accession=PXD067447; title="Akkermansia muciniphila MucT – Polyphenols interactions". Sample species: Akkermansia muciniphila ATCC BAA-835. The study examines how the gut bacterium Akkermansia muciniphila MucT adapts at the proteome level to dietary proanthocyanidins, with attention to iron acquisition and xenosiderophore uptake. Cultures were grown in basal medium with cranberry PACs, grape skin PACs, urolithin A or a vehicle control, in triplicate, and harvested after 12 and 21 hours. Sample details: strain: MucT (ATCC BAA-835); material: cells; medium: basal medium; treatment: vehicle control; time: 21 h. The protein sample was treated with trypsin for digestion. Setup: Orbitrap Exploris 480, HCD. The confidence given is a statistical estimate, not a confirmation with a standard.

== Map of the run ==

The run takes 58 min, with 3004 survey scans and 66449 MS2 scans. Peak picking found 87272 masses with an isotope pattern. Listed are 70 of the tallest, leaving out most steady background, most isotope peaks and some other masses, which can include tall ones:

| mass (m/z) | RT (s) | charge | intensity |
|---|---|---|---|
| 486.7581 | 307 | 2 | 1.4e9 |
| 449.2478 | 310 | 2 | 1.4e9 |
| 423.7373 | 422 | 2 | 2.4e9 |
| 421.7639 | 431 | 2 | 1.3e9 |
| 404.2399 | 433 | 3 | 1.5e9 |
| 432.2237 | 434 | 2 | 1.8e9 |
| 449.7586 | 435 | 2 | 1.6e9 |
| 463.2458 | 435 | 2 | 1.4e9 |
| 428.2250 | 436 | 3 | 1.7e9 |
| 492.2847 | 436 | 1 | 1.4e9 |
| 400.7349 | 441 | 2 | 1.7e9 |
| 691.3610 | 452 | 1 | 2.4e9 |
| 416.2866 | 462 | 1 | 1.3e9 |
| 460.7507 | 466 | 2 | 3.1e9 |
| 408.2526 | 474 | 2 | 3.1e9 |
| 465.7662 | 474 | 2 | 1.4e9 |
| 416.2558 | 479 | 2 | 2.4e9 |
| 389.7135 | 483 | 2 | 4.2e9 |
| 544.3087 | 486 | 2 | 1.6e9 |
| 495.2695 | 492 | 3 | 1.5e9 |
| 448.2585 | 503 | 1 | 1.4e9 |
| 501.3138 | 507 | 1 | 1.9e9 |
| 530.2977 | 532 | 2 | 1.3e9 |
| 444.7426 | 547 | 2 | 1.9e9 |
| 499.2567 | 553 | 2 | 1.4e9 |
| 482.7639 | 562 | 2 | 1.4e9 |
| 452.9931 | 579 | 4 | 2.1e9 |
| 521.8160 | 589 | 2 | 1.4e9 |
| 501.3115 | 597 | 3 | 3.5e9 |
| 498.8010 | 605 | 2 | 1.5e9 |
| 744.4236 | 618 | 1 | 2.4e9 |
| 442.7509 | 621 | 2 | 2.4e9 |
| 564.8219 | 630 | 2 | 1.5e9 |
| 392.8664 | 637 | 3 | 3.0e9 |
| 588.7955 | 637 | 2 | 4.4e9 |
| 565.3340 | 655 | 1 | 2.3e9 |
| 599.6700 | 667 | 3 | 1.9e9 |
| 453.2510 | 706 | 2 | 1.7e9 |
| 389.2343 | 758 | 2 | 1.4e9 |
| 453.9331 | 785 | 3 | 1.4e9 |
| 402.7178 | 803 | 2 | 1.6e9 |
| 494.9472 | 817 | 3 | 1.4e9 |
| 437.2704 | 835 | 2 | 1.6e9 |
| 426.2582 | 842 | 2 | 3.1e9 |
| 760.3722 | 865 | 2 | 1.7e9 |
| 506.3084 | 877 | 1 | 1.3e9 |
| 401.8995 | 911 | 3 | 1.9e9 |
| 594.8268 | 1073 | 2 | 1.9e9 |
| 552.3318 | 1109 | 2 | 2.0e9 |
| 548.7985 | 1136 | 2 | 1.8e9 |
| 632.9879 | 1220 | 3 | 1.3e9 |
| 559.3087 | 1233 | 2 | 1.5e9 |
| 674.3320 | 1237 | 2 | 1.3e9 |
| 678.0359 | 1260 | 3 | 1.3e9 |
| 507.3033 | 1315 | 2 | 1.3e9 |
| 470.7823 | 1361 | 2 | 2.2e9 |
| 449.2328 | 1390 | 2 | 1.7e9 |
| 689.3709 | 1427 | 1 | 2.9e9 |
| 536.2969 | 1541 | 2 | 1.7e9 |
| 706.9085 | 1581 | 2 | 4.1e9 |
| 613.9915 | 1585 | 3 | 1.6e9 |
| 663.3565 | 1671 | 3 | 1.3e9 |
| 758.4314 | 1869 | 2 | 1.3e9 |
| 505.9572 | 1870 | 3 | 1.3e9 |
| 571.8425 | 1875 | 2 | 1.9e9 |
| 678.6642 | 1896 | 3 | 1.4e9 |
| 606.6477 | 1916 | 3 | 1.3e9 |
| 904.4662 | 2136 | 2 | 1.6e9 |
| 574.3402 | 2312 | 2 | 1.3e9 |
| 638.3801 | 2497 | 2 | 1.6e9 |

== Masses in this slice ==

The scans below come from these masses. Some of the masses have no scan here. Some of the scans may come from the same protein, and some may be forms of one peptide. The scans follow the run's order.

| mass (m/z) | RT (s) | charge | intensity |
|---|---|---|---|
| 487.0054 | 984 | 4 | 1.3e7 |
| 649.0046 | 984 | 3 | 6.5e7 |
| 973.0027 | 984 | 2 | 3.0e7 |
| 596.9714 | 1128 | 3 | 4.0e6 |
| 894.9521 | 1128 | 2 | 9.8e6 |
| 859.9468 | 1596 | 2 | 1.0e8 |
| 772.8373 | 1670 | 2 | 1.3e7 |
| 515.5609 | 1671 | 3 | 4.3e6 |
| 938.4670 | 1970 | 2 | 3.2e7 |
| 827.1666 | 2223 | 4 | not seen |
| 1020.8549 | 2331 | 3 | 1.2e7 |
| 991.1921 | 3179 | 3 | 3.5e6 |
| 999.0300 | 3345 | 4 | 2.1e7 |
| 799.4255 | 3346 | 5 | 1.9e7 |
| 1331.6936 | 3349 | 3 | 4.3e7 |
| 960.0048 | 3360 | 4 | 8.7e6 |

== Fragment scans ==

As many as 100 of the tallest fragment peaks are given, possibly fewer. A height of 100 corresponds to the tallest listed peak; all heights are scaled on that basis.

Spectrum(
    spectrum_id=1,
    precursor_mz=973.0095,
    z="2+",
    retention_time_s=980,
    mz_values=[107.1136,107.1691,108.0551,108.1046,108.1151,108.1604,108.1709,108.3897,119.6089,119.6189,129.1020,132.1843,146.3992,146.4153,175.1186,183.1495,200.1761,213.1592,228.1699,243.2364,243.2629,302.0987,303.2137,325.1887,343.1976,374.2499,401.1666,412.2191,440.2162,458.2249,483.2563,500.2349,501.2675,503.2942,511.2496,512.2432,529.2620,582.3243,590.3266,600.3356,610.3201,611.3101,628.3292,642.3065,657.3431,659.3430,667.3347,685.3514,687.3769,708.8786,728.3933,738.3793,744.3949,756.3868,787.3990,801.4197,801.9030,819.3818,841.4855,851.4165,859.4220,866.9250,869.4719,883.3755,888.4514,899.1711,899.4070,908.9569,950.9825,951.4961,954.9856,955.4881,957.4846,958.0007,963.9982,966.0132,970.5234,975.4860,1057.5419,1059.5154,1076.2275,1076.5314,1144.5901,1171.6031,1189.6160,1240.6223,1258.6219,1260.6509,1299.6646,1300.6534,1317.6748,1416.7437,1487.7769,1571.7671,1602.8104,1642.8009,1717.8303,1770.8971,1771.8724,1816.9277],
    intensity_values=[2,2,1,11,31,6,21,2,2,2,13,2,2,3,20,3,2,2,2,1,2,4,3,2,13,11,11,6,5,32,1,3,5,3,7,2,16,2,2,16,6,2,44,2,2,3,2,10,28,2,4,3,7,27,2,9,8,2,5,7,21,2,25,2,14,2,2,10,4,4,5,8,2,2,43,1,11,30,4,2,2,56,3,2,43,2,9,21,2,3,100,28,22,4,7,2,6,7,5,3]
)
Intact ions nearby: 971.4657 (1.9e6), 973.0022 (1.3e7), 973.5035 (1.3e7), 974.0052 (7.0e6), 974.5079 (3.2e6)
Fragment assignments: 175.1186: y1, 303.2137: y2, 374.2499: y3, 503.2942: y4, 590.3266: y5, 687.3769: y6, 801.4197: y7, 888.4514: y8, 975.4860: y9, 1076.5314: y10, 1189.6160: y11, 1260.6509: y12, 1317.6748: y13, 659.3430: y13^2+, 1416.7437: y14, 708.8786: y14^2+, 1487.7769: y15, 744.3949: y15^2+, 1602.8104: y16, 801.9030: y16^2+, 1717.8303: y17, 859.4220: y17^2+, 908.9569: y18^2+, 228.1699: b2, 343.1976: b3, 458.2249: b4, 529.2620: b5, 628.3292: b6, 685.3514: b7, 756.3868: b8, 869.4719: b9, 970.5234: b10, 1057.5419: b11, 1144.5901: b12, 1258.6219: b13, 1571.7671: b16, 1642.8009: b17, 1770.8971: b18, 957.4846: y9-18, 1059.5154: y10-17, 1171.6031: y11-18, 1299.6646: y13-18, 1300.6534: y13-17, 325.1887: b3-18, 440.2162: b4-18, 511.2496: b5-18, 610.3201: b6-18, 611.3101: b6-17, 667.3347: b7-18, 738.3793: b8-18, 1240.6223: b13-18, 200.1761: a2, 501.2675: a5, 600.3356: a6, 728.3933: a8, 963.9982: precursor-18^2+, 302.0987: int DDA, 401.1666: int VDDA
Plausible peptides:
- KVDDAVGALTSSNPSEAKR, probability 90%

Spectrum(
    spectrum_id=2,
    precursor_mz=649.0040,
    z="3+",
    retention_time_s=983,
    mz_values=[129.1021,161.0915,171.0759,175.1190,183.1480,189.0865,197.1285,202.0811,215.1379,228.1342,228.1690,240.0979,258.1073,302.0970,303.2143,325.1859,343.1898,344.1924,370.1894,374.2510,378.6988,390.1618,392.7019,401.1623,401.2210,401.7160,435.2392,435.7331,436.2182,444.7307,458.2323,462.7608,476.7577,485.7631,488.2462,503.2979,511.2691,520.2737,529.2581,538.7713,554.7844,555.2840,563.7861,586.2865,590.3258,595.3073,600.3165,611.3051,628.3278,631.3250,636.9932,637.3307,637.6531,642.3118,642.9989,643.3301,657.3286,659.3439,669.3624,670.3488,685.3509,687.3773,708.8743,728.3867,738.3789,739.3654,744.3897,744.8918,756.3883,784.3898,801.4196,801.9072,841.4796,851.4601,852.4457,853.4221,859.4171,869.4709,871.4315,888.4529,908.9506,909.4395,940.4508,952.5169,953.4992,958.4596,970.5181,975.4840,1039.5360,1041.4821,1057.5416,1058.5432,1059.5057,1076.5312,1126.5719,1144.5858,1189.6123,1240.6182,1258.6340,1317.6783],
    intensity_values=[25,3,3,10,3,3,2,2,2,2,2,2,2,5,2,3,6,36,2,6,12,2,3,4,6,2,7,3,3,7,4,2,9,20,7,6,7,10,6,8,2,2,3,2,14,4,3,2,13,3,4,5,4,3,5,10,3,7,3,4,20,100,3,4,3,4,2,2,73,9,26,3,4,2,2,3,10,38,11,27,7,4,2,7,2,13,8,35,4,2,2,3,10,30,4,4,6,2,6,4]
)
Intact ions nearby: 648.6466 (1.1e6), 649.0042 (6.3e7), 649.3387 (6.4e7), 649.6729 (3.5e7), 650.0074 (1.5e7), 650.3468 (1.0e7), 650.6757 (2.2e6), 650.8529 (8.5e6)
Same neutral mass as scan 1, at another charge and at about the same time. Recurring here: scan 1's y11, y13, y13^2+, y14^2+, y15^2+, y16^2+, y17^2+ and y18^2+.
Fragment assignments: 175.1190: y1, 303.2143: y2, 374.2510: y3, 503.2979: y4, 590.3258: y5, 687.3773: y6, 344.1924: y6^2+, 801.4196: y7, 888.4529: y8, 444.7307: y8^2+, 975.4840: y9, 488.2462: y9^2+, 1076.5312: y10, 538.7713: y10^2+, 1189.6123: y11, 595.3073: y11^2+, 1317.6783: y13, 659.3439: y13^2+, 708.8743: y14^2+, 744.3897: y15^2+, 801.9072: y16^2+, 859.4171: y17^2+, 908.9506: y18^2+, 228.1690: b2, 529.2581: b5, 628.3278: b6, 685.3509: b7, 756.3883: b8, 378.6988: b8^2+, 869.4709: b9, 435.2392: b9^2+, 970.5181: b10, 485.7631: b10^2+, 1057.5416: b11, 1144.5858: b12, 1258.6340: b13, 669.3624: y6-18, 670.3488: y6-17, 784.3898: y7-17, 392.7019: y7-17^2+, 871.4315: y8-17, 436.2182: y8-17^2+, 958.4596: y9-17, 1059.5057: y10-17, 325.1859: b3-18, 611.3051: b6-17, 738.3789: b8-18, 739.3654: b8-17, 370.1894: b8-17^2+, 851.4601: b9-18, 852.4457: b9-17, 952.5169: b10-18, 953.4992: b10-17, 476.7577: b10-18^2+, 1039.5360: b11-18, 520.2737: b11-18^2+, 1126.5719: b12-18, 563.7861: b12-18^2+, 1240.6182: b13-18, 841.4796: a9, 642.9989: precursor-18^3+, 643.3301: precursor-17^3+, 161.0915: int TS-28, 171.0759: int TS-18, 189.0865: int TS, 197.1285: int LT-18, 202.0811: int SN, 215.1379: int LT, 228.1342: int AVG, 302.0970: int DDA, 390.1618: int TSSN, 744.8918: y15^2+ iso1, 1058.5432: b11 iso1
Plausible peptides:
- KVDDAVGALTSSNPSEAKR, probability 99%

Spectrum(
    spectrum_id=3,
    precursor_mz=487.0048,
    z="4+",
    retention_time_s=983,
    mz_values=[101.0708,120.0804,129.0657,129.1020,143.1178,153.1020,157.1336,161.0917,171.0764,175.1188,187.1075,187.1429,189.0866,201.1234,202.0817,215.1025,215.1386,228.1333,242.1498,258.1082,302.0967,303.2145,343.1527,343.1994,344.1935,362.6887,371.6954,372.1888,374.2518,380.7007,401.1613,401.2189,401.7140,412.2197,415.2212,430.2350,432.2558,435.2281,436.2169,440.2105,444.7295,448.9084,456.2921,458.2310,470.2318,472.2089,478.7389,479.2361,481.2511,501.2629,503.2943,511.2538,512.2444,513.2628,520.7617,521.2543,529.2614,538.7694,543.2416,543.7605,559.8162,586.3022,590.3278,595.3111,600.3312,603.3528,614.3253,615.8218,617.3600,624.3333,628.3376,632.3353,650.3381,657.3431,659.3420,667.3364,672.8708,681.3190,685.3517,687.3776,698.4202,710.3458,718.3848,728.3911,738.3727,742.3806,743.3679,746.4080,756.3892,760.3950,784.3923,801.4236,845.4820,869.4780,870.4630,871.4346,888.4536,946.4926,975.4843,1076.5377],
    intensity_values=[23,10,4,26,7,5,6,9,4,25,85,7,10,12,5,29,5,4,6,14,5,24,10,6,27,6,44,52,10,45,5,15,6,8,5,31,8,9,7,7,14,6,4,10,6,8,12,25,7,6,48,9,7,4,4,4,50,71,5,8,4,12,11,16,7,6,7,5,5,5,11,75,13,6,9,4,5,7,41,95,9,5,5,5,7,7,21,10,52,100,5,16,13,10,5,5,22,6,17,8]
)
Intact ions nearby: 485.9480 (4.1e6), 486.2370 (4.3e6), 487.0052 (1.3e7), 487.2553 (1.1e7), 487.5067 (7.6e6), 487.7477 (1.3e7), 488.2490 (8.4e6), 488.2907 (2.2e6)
The same neutral mass as scan 2, at another charge and at about the same time. Shared peaks include that scan's y7, y8, y8^2+, y9, y10, y10^2+, y11^2+ and y13^2+.
Fragment assignments: 175.1188: y1, 303.2145: y2, 374.2518: y3, 503.2943: y4, 590.3278: y5, 687.3776: y6, 344.1935: y6^2+, 801.4236: y7, 401.2189: y7^2+, 888.4536: y8, 444.7295: y8^2+, 975.4843: y9, 1076.5377: y10, 538.7694: y10^2+, 595.3111: y11^2+, 659.3420: y13^2+, 343.1994: b3, 458.2310: b4, 529.2614: b5, 628.3376: b6, 685.3517: b7, 756.3892: b8, 869.4780: b9, 784.3923: y7-17, 871.4346: y8-17, 436.2169: y8-17^2+, 479.2361: y9-18^2+, 586.3022: y11-18^2+, 650.3381: y13-18^2+, 440.2105: b4-18, 511.2538: b5-18, 512.2444: b5-17, 667.3364: b7-18, 738.3727: b8-18, 520.7617: b11-17^2+, 728.3911: a8, 101.0708: int GA-28, 129.0657: int GA, 161.0917: int TS-28, 171.0764: int TS-18, 187.1075: int VD-28, 187.1429: int LT-28, 189.0866: int TS, 202.0817: int SN, 215.1025: int VD, 215.1386: int LT, 228.1333: int AVG, 242.1498: int GAL, 302.0967: int DDA
Plausible peptides:
- KVDDAVGALTSSNPSEAKR, probability 99%

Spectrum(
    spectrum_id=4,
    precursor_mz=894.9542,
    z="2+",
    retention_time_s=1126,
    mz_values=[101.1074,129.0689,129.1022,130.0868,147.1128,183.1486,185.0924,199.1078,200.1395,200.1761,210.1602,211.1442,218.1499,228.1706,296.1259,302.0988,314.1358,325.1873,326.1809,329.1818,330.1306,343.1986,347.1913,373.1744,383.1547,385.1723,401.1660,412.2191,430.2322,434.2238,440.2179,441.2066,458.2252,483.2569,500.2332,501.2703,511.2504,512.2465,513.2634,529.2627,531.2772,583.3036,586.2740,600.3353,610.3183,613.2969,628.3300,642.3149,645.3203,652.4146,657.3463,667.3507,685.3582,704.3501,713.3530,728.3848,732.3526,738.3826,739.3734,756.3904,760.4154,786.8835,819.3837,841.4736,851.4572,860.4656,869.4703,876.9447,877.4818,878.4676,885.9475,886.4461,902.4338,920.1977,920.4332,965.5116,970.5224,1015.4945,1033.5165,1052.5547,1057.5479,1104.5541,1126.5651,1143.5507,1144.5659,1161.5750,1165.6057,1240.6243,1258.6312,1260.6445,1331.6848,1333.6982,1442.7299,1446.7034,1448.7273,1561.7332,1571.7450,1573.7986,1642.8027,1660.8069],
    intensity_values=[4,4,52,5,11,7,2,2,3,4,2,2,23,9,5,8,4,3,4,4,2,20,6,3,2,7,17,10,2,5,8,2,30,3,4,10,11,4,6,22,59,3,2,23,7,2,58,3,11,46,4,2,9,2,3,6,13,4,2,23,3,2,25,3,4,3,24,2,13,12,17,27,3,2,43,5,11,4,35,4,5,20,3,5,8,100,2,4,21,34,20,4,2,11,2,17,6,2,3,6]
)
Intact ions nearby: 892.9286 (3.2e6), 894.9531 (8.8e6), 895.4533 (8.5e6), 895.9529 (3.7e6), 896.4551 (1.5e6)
Compared with scan 3, this peptide measures about 156.10 Da lighter. Shared peaks include that scan's b3, b4, b5, b6, b7, b8 and b9. Shifted by that mass: that scan's y2 to 147.1128 (y1 here), y3 to 218.1499 (y2 here), y4 to 347.1913 (y3 here), y5 to 434.2238 (y4 here), y6 to 531.2772 (y5 here).
Fragment assignments: 147.1128: y1, 218.1499: y2, 347.1913: y3, 434.2238: y4, 531.2772: y5, 645.3203: y6, 732.3526: y7, 819.3837: y8, 920.4332: y9, 1033.5165: y10, 1104.5541: y11, 1161.5750: y12, 1260.6445: y13, 1331.6848: y14, 1446.7034: y15, 1561.7332: y16, 1660.8069: y17, 228.1706: b2, 343.1986: b3, 458.2252: b4, 529.2627: b5, 628.3300: b6, 685.3582: b7, 756.3904: b8, 869.4703: b9, 970.5224: b10, 1057.5479: b11, 1258.6312: b13, 1571.7450: b16, 1642.8027: b17, 129.1022: y1-18, 130.0868: y1-17, 200.1395: y2-18, 329.1818: y3-18, 513.2634: y5-18, 1015.4945: y10-18, 657.3463: y14-18^2+, 210.1602: b2-18, 211.1442: b2-17, 325.1873: b3-18, 440.2179: b4-18, 511.2504: b5-18, 610.3183: b6-18, 738.3826: b8-18, 851.4572: b9-18, 1126.5651: b12-18, 1240.6243: b13-18, 713.3530: b15-17^2+, 101.1074: a1, 200.1761: a2, 430.2322: a4, 501.2703: a5, 600.3353: a6, 841.4736: a9, 885.9475: precursor-18^2+, 886.4461: precursor-17^2+, 185.0924: int PS, 296.1259: int PSE-18, 302.0988: int DDA, 314.1358: int PSE, 330.1306: int VDD, 385.1723: int PSEA, 401.1660: int VDDA
Plausible peptides:
- KVDDAVGALTSSNPSEAK, probability 99%

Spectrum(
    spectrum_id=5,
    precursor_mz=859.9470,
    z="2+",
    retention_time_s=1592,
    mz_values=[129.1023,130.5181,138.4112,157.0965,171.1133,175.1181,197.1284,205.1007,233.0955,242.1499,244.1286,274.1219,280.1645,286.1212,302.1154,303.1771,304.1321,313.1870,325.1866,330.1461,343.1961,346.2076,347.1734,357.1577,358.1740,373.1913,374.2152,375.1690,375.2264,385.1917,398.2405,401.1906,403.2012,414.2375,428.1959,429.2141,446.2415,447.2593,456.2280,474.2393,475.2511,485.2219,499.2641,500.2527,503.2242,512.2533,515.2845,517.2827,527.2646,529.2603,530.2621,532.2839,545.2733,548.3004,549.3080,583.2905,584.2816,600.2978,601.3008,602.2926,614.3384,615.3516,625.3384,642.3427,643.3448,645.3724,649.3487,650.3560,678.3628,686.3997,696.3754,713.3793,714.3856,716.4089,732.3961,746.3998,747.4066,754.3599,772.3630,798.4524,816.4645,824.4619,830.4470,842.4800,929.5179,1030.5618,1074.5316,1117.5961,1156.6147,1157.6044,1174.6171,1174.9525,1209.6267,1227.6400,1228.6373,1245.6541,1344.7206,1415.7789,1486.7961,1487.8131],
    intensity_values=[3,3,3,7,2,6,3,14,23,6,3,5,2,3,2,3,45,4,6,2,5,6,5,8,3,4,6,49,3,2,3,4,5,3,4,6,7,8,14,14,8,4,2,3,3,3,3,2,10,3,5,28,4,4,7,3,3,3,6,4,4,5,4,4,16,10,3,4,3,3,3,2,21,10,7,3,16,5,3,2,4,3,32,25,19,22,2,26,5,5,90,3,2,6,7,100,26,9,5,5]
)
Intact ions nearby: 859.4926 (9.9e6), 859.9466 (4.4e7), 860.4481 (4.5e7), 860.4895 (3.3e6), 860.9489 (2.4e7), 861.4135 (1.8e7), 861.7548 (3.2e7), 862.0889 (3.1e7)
Fragment assignments: 175.1181: y1, 303.1771: y2, 374.2152: y3, 532.2839: y5, 645.3724: y6, 716.4089: y7, 830.4470: y8, 929.5179: y9, 1030.5618: y10, 1117.5961: y11, 1174.6171: y12, 1245.6541: y13, 1344.7206: y14, 1486.7961: y16, 233.0955: b2, 304.1321: b3, 375.1690: b4, 474.2393: b5, 545.2733: b6, 602.2926: b7, 1074.5316: b12, 1156.6147: y12-18, 1227.6400: y13-18, 1228.6373: y13-17, 286.1212: b3-18, 357.1577: b4-18, 456.2280: b5-18, 527.2646: b6-18, 584.2816: b7-18, 772.3630: b9-18, 205.1007: a2, 347.1734: a4, 446.2415: a5, 517.2827: a6, 171.1133: int AV, 242.1499: int AAV, 274.1219: int MAA, 313.1870: int AAVA, 343.1961: int ALGT, 358.1740: int GTAQ, 373.1913: int MAAV, 398.2405: int VNAL
Plausible peptides:
- TMAAVAGSTVNALGTAQR, probability 99%

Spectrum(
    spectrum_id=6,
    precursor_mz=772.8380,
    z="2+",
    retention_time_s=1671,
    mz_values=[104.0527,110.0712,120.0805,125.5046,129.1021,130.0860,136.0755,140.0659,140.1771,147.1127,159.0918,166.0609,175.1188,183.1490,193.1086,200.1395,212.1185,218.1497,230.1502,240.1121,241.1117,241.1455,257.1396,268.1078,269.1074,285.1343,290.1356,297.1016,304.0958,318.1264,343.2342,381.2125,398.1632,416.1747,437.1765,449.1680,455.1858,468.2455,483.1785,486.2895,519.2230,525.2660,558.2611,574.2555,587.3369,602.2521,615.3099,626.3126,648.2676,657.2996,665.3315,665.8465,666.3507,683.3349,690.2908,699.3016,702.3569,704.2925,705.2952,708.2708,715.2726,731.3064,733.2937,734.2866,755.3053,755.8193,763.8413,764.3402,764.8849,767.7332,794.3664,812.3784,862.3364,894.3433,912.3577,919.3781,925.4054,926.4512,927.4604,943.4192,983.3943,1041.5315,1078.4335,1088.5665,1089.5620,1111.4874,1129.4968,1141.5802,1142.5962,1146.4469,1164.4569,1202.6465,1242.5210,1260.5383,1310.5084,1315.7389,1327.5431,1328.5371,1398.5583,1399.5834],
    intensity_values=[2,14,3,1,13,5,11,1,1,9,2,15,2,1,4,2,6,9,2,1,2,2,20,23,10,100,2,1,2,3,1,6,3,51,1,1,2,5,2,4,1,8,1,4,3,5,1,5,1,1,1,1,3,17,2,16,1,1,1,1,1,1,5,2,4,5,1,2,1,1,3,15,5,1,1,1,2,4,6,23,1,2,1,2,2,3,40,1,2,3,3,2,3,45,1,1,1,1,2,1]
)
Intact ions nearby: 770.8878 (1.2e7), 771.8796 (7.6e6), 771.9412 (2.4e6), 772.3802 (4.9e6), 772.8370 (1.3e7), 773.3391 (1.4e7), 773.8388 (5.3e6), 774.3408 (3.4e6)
Fragment assignments: 147.1127: y1, 218.1497: y2, 381.2125: y3, 468.2455: y4, 525.2660: y5, 626.3126: y6, 683.3349: y7, 812.3784: y8, 943.4192: y9, 1129.4968: y10, 1260.5383: y11, 699.3016: y12^2+, 285.1343: b2, 416.1747: b3, 602.2521: b4, 733.2937: b5, 862.3364: b6, 1164.4569: b10, 1398.5583: b12, 129.1021: y1-18, 130.0860: y1-17, 200.1395: y2-18, 794.3664: y8-18, 925.4054: y9-18, 1111.4874: y10-18, 1242.5210: y11-18, 690.2908: y12-18^2+, 398.1632: b3-18, 1146.4469: b10-18, 257.1396: a2, 574.2555: a4, 705.2952: a5, 241.1117: int HM-28, 269.1074: int HM, 318.1264: int MW, 449.1680: int MWM, 455.1858: int HMW, 104.0527: Imm-M, 110.0712: Imm-H, 120.0805: Imm-F, 136.0755: Imm-Y, 159.0918: Imm-W
Plausible peptides:
- FHMWMEGTGSYAK, probability 99%

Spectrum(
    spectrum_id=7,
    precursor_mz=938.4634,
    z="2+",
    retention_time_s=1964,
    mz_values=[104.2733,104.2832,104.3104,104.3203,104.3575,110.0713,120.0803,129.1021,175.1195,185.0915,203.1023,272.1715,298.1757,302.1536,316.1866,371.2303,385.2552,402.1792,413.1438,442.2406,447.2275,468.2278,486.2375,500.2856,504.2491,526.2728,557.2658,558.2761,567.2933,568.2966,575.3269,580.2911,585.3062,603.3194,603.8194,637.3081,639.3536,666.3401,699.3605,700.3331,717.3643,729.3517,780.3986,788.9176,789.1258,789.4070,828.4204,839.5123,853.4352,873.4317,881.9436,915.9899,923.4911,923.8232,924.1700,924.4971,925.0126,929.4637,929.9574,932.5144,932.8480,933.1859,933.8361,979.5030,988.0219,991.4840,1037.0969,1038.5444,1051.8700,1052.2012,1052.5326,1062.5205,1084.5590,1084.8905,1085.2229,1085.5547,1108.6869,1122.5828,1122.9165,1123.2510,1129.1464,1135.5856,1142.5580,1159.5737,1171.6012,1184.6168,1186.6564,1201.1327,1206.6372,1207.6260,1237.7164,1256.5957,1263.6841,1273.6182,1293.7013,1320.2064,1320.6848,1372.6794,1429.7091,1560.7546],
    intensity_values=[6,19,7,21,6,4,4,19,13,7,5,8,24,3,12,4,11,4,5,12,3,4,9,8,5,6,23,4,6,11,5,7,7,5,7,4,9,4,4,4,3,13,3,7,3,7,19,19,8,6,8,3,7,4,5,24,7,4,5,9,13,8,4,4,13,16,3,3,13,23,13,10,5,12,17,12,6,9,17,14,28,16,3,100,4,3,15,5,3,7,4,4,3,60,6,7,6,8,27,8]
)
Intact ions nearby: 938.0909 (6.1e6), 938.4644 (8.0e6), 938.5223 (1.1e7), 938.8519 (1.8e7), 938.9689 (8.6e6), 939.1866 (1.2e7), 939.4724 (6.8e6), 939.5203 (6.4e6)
Fragment assignments: 175.1195: y1, 272.1715: y2, 385.2552: y3, 500.2856: y4, 729.3517: y6, 828.4204: y7, 991.4840: y8, 1062.5205: y9, 1159.5737: y10, 580.2911: y10^2+, 1273.6182: y11, 637.3081: y11^2+, 1372.6794: y12, 1429.7091: y13, 1560.7546: y14, 203.1023: b2, 316.1866: b3, 447.2275: b4, 504.2491: b5, 603.3194: b6, 717.3643: b7, 1142.5580: y10-17, 1256.5957: y11-17, 185.0915: b2-18, 298.1757: b3-18, 486.2375: b5-18, 585.3062: b6-18, 700.3331: b7-17, 929.4637: precursor-18^2+, 929.9574: precursor-17^2+, 302.1536: int LMG, 402.1792: int MGVN
Plausible peptides:
- TTLMGVNPAYVNDDLPR, probability 90%

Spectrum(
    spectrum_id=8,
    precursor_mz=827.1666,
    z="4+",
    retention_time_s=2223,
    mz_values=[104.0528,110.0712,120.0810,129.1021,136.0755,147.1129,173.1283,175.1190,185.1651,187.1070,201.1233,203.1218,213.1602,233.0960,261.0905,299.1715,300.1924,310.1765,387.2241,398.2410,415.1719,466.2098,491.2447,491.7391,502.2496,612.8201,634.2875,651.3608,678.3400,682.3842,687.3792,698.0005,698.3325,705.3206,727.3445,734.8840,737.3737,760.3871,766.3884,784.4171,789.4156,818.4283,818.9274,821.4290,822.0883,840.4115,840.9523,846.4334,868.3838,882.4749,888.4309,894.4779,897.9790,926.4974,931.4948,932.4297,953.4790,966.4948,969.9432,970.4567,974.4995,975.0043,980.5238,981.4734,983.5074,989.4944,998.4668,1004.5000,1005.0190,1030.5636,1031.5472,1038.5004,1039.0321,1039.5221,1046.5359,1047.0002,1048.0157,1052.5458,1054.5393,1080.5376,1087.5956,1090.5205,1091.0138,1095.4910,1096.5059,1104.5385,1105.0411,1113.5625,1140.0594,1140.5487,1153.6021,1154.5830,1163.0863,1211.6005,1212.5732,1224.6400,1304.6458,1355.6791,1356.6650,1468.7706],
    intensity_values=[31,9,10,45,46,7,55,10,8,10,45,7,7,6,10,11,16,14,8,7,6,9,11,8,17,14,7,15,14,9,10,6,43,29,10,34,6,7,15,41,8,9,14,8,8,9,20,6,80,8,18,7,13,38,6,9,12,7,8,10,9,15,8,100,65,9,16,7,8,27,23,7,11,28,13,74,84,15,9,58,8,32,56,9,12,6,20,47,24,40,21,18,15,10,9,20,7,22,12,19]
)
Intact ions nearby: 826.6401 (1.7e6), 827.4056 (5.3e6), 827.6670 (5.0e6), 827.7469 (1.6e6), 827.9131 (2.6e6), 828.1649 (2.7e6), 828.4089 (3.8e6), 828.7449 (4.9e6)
Fragment assignments: 175.1190: y1, 651.3608: y5, 766.3884: y6, 894.4779: y7, 1052.5458: y9, 1153.6021: y10, 1224.6400: y11, 612.8201: y11^2+, 1355.6791: y12, 678.3400: y12^2+, 1468.7706: y13, 734.8840: y13^2+, 784.4171: y14^2+, 840.9523: y15^2+, 897.9790: y16^2+, 926.4974: y17^2+, 983.5074: y18^2+, 1048.0157: y19^2+, 1113.5625: y20^2+, 634.2875: b5, 705.3206: b6, 868.3838: b7, 981.4734: b8, 491.2447: b8^2+, 1080.5376: b9, 1211.6005: b10, 1163.0863: b21^2+, 966.4948: b26^3+, 974.4995: y18-18^2+, 975.0043: y18-17^2+, 1039.0321: y19-18^2+, 1039.5221: y19-17^2+, 1104.5385: y20-18^2+, 1105.0411: y20-17^2+, 1154.5830: y21-17^2+, 953.4790: a8, 185.1651: int LV-28, 213.1602: int LV, 233.0960: int ME-28, 261.0905: int ME, 104.0528: Imm-M, 120.0810: Imm-F, 136.0755: Imm-Y
Plausible peptides:
- KFENDAYLVMENGNLVLMATASKDNKYAR, probability 99%

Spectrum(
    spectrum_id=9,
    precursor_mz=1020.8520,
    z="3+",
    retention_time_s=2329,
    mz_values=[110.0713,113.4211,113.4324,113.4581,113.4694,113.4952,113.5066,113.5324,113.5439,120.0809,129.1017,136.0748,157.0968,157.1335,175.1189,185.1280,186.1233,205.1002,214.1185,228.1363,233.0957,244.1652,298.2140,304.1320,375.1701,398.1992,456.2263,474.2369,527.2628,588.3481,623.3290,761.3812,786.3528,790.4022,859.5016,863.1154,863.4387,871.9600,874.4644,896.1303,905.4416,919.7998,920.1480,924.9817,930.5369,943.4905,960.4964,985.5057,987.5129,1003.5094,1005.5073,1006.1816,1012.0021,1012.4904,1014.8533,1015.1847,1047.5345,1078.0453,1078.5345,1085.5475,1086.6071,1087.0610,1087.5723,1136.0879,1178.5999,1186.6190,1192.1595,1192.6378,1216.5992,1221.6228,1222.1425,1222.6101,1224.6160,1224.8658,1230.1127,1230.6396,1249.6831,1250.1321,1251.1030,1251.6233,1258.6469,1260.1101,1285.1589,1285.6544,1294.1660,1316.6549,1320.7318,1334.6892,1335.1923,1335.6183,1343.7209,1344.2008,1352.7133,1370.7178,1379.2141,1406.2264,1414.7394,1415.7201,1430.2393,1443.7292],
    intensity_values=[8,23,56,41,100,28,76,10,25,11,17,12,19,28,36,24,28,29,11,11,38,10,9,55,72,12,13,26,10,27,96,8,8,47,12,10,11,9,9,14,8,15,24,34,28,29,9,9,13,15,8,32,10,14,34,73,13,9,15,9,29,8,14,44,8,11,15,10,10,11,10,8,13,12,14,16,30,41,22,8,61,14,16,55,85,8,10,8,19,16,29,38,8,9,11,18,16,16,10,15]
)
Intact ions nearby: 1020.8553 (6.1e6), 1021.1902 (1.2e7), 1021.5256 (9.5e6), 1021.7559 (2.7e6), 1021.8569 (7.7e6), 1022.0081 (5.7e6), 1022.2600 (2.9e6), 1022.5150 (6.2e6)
Against scan 5, this peptide measures about 1341.65 Da heavier. Shared peaks include that scan's b2, b3, b4, b5 and y1.
Fragment assignments: 175.1189: y1, 790.4022: y6, 905.4416: y7, 623.3290: y10^2+, 1186.6190: y21^2+, 1258.6469: y23^2+, 1294.1660: y24^2+, 1379.2141: y26^2+, 1414.7394: y27^2+, 943.4905: y27^3+, 233.0957: b2, 304.1320: b3, 375.1701: b4, 474.2369: b5, 1136.0879: b23^2+, 1443.7292: b28^2+, 985.5057: y17-17^2+, 1078.0453: y19-17^2+, 1221.6228: y22-17^2+, 1250.1321: y23-17^2+, 1285.6544: y24-17^2+, 1334.6892: y25-18^2+, 1335.1923: y25-17^2+, 1370.7178: y26-17^2+, 1406.2264: y27-17^2+, 456.2263: b5-18, 527.2628: b6-18, 205.1002: a2, 1014.8533: precursor-18^3+, 1015.1847: precursor-17^3+, 157.1335: int AL-28, 185.1280: int AL, 186.1233: int VN-28, 214.1185: int VN, 228.1363: int VAG
Plausible peptides:
- TMAAVAGSTVNALGTAQRDALRDQMGWIR, probability 90%

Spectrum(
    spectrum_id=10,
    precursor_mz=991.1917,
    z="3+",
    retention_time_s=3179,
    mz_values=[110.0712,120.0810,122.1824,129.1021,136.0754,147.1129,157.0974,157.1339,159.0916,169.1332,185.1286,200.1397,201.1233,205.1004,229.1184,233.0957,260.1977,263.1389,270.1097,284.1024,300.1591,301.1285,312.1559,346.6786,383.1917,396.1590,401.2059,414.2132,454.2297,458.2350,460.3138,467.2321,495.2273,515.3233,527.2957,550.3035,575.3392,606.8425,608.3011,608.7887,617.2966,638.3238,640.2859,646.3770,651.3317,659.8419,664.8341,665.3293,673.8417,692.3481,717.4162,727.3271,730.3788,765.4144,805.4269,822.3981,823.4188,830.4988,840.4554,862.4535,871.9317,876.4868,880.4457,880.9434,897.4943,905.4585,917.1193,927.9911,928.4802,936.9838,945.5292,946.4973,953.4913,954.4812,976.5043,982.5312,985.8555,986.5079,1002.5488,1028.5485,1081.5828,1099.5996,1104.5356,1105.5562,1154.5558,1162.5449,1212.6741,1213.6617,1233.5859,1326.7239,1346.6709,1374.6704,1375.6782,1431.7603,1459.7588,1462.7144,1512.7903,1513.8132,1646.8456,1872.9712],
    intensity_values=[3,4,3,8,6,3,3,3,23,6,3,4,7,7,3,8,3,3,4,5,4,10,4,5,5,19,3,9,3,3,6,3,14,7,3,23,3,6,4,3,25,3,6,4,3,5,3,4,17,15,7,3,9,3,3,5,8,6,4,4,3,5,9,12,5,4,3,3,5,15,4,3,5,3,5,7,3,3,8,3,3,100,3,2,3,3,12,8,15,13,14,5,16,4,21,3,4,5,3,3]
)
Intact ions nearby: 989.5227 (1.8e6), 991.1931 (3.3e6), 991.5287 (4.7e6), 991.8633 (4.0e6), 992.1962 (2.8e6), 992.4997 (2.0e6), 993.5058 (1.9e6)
Fragment assignments: 147.1129: y1, 260.1977: y2, 460.3138: y4, 575.3392: y5, 646.3770: y6, 717.4162: y7, 830.4988: y8, 945.5292: y9, 1002.5488: y10, 1099.5996: y11, 550.3035: y11^2+, 1212.6741: y12, 606.8425: y12^2+, 1326.7239: y13, 1512.7903: y14, 953.4913: y27^3+, 185.1286: b2, 300.1591: b3, 401.2059: b4, 905.4585: b8, 1104.5356: b11, 1233.5859: b12, 617.2966: b12^2+, 1346.6709: b13, 673.8417: b13^2+, 1459.7588: b14, 730.3788: b14^2+, 823.4188: b15^2+, 880.4457: b16^2+, 1872.9712: b17, 936.9838: b17^2+, 129.1021: y1-18, 1081.5828: y11-18, 383.1917: b4-18, 608.3011: b12-18^2+, 608.7887: b12-17^2+, 664.8341: b13-18^2+, 665.3293: b13-17^2+, 871.9317: b16-17^2+, 927.9911: b17-18^2+, 976.5043: b18-18^2+, 157.1339: a2, 1431.7603: a14, 201.1233: int SI, 229.1184: int DL, 270.1097: int PGD, 301.1285: int WN, 414.2132: int LWN, 454.2297: int PGDLA, 527.2957: int LLWN, 120.0810: Imm-F, 159.0916: Imm-W, 880.9434: b16^2+ iso1
Plausible peptides:
- LADTFNSRAGAELLWNLPGDLAADSILK, probability 99%
Likely also present: TMYVIPFCMGPLDSPLAK (2+), giving 233.0957: b2, 396.1590: b3, 495.2273: b4, 1028.5485: y10, 1375.6782: y13

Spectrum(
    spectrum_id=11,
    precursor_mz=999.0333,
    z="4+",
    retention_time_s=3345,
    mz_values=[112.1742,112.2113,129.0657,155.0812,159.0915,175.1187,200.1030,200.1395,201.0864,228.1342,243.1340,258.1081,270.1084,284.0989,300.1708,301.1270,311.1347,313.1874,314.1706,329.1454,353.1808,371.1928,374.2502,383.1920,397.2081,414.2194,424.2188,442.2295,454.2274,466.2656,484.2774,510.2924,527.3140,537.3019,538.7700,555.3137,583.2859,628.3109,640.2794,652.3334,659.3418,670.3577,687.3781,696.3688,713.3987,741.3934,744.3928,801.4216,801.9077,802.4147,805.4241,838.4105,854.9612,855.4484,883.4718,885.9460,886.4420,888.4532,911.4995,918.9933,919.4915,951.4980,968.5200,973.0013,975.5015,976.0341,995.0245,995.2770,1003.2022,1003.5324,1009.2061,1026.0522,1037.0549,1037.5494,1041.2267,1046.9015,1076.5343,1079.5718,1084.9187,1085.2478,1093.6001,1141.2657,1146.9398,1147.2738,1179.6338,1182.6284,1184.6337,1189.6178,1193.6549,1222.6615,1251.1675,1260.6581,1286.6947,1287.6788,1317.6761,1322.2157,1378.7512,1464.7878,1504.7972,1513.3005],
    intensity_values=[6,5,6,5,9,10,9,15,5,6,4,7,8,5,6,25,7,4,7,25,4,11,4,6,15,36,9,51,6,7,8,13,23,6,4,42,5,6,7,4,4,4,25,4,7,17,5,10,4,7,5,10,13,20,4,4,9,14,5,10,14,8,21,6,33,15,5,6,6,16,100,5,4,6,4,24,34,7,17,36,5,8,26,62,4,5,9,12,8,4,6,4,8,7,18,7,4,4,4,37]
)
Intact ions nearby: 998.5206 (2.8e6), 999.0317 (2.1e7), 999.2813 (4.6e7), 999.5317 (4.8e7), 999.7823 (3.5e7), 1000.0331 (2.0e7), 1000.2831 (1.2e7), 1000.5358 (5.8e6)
Compared with scan 1, this peptide measures about 2048.10 Da heavier. The peaks in common include scan 1's y9, y10, y11, y12, y13, y13^2+, y15^2+ and y16^2+.
Fragment assignments: 175.1187: y1, 374.2502: y3, 687.3781: y6, 801.4216: y7, 888.4532: y8, 975.5015: y9, 1076.5343: y10, 538.7700: y10^2+, 1189.6178: y11, 397.2081: y11^3+, 1260.6581: y12, 1317.6761: y13, 659.3418: y13^2+, 744.3928: y15^2+, 801.9077: y16^2+, 973.0013: y19^2+, 1037.0549: y20^2+, 1093.6001: y21^2+, 1193.6549: y23^2+, 1251.1675: y24^2+, 1286.6947: y25^2+, 1322.2157: y26^2+, 1378.7512: y27^2+, 919.4915: y27^3+, 1464.7878: y29^2+, 1513.3005: y30^2+, 1009.2061: y30^3+, 1046.9015: y31^3+, 1084.9187: y32^3+, 1146.9398: y33^3+, 1184.6337: y34^3+, 129.0657: b2, 200.1030: b3, 329.1454: b4, 442.2295: b5, 555.3137: b6, 741.3934: b7, 855.4484: b8, 968.5200: b9, 670.3577: y6-17, 1504.7972: y30-17^2+, 311.1347: b4-18, 424.2188: b5-18, 537.3019: b6-18, 838.4105: b8-17, 951.4980: b9-17, 713.3987: a7, 155.0812: int PG, 200.1395: int AK, 201.0864: int AE, 228.1342: int NL, 243.1340: int EL, 258.1081: int GAE, 270.1084: int PGD, 300.1708: int LW, 301.1270: int WN, 314.1706: int AEL, 371.1928: int GAEL, 383.1920: int LPGD, 454.2274: int PGDLA, 159.0915: Imm-W, 802.4147: y16^2+ iso1, 1037.5494: y20^2+ iso1, 1085.2478: y32^3+ iso1, 1147.2738: y33^3+ iso1
Plausible peptides:
- AGAELLWNLPGDLAADSILKKVDDAVGALTSSNPSEAKR, probability 99%

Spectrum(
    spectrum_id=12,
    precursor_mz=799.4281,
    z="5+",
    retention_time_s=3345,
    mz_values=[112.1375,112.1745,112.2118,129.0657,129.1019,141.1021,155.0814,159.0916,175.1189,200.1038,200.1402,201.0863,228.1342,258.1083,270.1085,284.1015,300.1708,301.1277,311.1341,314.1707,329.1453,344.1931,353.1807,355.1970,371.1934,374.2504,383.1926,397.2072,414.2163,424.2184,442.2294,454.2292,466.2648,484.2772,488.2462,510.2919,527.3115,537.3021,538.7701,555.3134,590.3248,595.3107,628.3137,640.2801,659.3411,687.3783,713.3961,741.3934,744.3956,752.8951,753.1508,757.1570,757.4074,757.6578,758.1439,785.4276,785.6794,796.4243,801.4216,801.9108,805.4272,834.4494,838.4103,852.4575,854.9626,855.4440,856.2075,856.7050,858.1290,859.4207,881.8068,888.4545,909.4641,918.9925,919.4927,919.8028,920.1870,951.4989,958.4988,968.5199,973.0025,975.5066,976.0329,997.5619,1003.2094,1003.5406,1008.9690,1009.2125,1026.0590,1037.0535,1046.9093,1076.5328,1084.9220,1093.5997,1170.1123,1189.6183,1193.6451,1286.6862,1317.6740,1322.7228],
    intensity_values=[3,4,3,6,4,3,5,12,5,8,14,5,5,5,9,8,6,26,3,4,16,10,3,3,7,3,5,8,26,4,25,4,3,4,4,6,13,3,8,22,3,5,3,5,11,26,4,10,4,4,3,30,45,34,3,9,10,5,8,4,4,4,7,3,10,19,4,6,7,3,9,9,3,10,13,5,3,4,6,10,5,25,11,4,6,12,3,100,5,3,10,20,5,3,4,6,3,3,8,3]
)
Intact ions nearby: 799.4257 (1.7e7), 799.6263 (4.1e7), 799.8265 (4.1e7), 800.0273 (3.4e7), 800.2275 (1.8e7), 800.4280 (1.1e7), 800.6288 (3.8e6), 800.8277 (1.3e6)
The same neutral mass as scan 11, in a different charge state and at about the same time. Shared peaks include that scan's y15^2+, y16^2+, y19^2+, y20^2+, y21^2+, y23^2+, y25^2+ and y27^3+.
Fragment assignments: 175.1189: y1, 374.2504: y3, 590.3248: y5, 687.3783: y6, 344.1931: y6^2+, 801.4216: y7, 888.4545: y8, 488.2462: y9^2+, 1076.5328: y10, 538.7701: y10^2+, 1189.6183: y11, 595.3107: y11^2+, 397.2072: y11^3+, 1317.6740: y13, 659.3411: y13^2+, 744.3956: y15^2+, 801.9108: y16^2+, 859.4207: y17^2+, 973.0025: y19^2+, 1037.0535: y20^2+, 1093.5997: y21^2+, 1193.6451: y23^2+, 834.4494: y24^3+, 1286.6862: y25^2+, 858.1290: y25^3+, 881.8068: y26^3+, 919.4927: y27^3+, 129.0657: b2, 200.1038: b3, 329.1453: b4, 442.2294: b5, 555.3134: b6, 741.3934: b7, 855.4440: b8, 968.5199: b9, 311.1341: b4-18, 424.2184: b5-18, 537.3021: b6-18, 838.4103: b8-17, 951.4989: b9-17, 713.3961: a7, 155.0814: int PG, 200.1402: int AK, 201.0863: int AE, 228.1342: int NL, 258.1083: int GAE, 270.1085: int PGD, 300.1708: int LW, 301.1277: int WN, 314.1707: int AEL, 371.1934: int GAEL, 383.1926: int LPGD, 414.2163: int LWN, 454.2292: int PGDLA, 159.0916: Imm-W
Plausible peptides:
- AGAELLWNLPGDLAADSILKKVDDAVGALTSSNPSEAKR, probability 99%

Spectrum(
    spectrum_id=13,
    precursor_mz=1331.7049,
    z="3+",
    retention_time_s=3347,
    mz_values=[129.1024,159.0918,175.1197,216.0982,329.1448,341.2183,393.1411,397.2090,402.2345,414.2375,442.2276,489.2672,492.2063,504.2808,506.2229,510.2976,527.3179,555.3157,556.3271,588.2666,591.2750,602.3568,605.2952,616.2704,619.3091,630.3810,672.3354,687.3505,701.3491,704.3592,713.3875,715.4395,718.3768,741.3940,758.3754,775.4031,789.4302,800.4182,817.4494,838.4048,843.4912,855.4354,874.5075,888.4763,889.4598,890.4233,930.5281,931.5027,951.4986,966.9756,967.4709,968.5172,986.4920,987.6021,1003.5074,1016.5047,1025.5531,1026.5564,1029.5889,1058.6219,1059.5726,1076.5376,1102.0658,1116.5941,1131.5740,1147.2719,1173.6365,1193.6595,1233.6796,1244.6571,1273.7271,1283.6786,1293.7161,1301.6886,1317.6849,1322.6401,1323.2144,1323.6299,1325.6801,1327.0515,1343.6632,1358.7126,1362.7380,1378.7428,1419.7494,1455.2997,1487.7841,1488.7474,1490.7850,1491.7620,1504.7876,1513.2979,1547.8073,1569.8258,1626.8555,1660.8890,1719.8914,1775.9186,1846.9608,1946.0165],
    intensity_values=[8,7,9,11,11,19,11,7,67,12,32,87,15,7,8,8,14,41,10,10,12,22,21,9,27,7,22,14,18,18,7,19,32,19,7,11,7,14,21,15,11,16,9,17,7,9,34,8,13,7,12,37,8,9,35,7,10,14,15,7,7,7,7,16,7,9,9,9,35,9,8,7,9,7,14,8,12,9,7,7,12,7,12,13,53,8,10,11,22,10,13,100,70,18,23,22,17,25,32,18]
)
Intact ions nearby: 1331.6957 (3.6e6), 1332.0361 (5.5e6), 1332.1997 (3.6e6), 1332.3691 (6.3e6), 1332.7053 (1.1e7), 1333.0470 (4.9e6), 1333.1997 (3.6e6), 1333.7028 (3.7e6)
Same neutral mass as scan 11, in a different charge state and at about the same time. Shared peaks include that scan's b8, b9, y1, y10, y13, y23^2+, y27^2+ and y30^2+.
Fragment assignments: 175.1197: y1, 1076.5376: y10, 1317.6849: y13, 1487.7841: y15, 1193.6595: y23^2+, 1378.7428: y27^2+, 1513.2979: y30^2+, 1569.8258: y31^2+, 1626.8555: y32^2+, 1719.8914: y33^2+, 329.1448: b4, 442.2276: b5, 555.3157: b6, 741.3940: b7, 855.4354: b8, 968.5172: b9, 1504.7876: y30-17^2+, 838.4048: b8-17, 951.4986: b9-17, 1244.6571: b24-18^2+, 1358.7126: b27-17^2+, 414.2375: a5, 527.3179: a6, 1325.6801: precursor-18^3+, 341.2183: int VGAL, 159.0918: Imm-W
Plausible peptides:
- AGAELLWNLPGDLAADSILKKVDDAVGALTSSNPSEAKR, probability 90%

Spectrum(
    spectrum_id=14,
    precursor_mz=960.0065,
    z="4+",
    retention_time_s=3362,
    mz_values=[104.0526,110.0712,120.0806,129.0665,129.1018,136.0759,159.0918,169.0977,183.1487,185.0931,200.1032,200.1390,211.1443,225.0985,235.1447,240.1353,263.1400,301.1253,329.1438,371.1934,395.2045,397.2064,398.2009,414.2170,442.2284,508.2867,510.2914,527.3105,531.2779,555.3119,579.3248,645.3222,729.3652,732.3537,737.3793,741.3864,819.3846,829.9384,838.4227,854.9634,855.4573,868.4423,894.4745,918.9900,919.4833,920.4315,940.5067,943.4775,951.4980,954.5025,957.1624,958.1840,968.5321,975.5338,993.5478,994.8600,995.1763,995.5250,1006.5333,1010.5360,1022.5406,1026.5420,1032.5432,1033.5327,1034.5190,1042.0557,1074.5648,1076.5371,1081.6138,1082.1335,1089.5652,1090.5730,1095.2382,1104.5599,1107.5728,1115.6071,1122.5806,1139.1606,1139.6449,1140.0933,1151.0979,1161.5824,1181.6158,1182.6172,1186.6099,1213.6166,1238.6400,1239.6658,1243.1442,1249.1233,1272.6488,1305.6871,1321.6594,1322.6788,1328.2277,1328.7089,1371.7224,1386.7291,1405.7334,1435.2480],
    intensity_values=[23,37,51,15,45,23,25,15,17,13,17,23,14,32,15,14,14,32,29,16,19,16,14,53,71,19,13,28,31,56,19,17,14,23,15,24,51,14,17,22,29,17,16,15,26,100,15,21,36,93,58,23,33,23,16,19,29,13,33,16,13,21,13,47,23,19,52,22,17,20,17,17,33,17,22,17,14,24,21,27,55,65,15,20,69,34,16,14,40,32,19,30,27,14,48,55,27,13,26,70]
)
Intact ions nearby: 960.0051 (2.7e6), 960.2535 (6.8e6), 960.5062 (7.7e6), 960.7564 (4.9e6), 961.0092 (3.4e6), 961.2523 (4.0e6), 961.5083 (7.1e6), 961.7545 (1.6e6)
Compared with scan 13, the neutral mass is about 156.10 Da lighter. Shared peaks include scan 13's b4, b5, b6, b7 and b9. Shifted by that mass, divided by the ion's charge: that scan's y10 to 920.4315 (y9 here), y13 to 1161.5824 (y12 here), y23^2+ to 1115.6071 (y22^2+ here), y30^2+ to 1435.2480 (y29^2+ here).
Fragment assignments: 531.2779: y5, 645.3222: y6, 732.3537: y7, 819.3846: y8, 920.4315: y9, 1033.5327: y10, 1104.5599: y11, 1161.5824: y12, 1115.6071: y22^2+, 1386.7291: y28^2+, 1435.2480: y29^2+, 957.1624: y29^3+, 994.8600: y30^3+, 129.0665: b2, 200.1032: b3, 329.1438: b4, 442.2284: b5, 555.3119: b6, 741.3864: b7, 968.5321: b9, 1122.5806: b11, 129.1018: y1-18, 200.1390: y2-18, 1006.5333: y20-18^2+, 838.4227: b8-17, 951.4980: b9-17, 371.1934: int GAEL, 414.2170: int LWN, 159.0918: Imm-W
Plausible peptides:
- AGAELLWNLPGDLAADSILKKVDDAVGALTSSNPSEAK, probability 99%

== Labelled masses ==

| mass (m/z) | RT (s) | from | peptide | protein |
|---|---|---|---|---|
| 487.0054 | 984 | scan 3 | KVDDAVGALTSSNPSEAKR | Outer membrane autotransporter barrel domain protein (B2URM3) |
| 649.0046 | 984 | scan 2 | KVDDAVGALTSSNPSEAKR | Outer membrane autotransporter barrel domain protein (B2URM3) |
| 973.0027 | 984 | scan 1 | KVDDAVGALTSSNPSEAKR | Outer membrane autotransporter barrel domain protein (B2URM3) |
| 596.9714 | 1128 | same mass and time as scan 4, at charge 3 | KVDDAVGALTSSNPSEAK | Outer membrane autotransporter barrel domain protein (B2URM3) |
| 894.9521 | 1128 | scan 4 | KVDDAVGALTSSNPSEAK | Outer membrane autotransporter barrel domain protein (B2URM3) |
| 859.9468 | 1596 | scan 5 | TMAAVAGSTVNALGTAQR | Outer membrane autotransporter barrel domain protein (B2URM3) |
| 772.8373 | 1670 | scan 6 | FHMWMEGTGSYAK | Outer membrane autotransporter barrel domain protein (B2URM3) |
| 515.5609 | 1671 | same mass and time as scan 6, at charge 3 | FHMWMEGTGSYAK | Outer membrane autotransporter barrel domain protein (B2URM3) |
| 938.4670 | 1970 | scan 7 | TTLMGVNPAYVNDDLPR | Outer membrane autotransporter barrel domain protein (B2URM3) |
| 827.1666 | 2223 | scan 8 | KFENDAYLVMENGNLVLMATASKDNKYAR | Outer membrane autotransporter barrel domain protein (B2URM3) |
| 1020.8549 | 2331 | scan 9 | TMAAVAGSTVNALGTAQRDALRDQMGWIR | Outer membrane autotransporter barrel domain protein (B2URM3) |
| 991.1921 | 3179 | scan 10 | LADTFNSRAGAELLWNLPGDLAADSILK | Outer membrane autotransporter barrel domain protein (B2URM3) |
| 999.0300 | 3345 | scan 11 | AGAELLWNLPGDLAADSILKKVDDAVGALTSSNPSEAKR | Outer membrane autotransporter barrel domain protein (B2URM3) |
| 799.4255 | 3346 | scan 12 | AGAELLWNLPGDLAADSILKKVDDAVGALTSSNPSEAKR | Outer membrane autotransporter barrel domain protein (B2URM3) |
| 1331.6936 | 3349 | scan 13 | AGAELLWNLPGDLAADSILKKVDDAVGALTSSNPSEAKR | Outer membrane autotransporter barrel domain protein (B2URM3) |
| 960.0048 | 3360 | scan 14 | AGAELLWNLPGDLAADSILKKVDDAVGALTSSNPSEAK | Outer membrane autotransporter barrel domain protein (B2URM3) |

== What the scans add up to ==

- Scans 1, 2, 3, 4, 5, 6, 7, 8, 9, 10, 11, 12, 13 and 14: 10 peptides of Outer membrane autotransporter barrel domain protein (Amuc_1283, B2URM3). These scans cover residues 2611-2715 and 2718-2747 of its 3015 residues.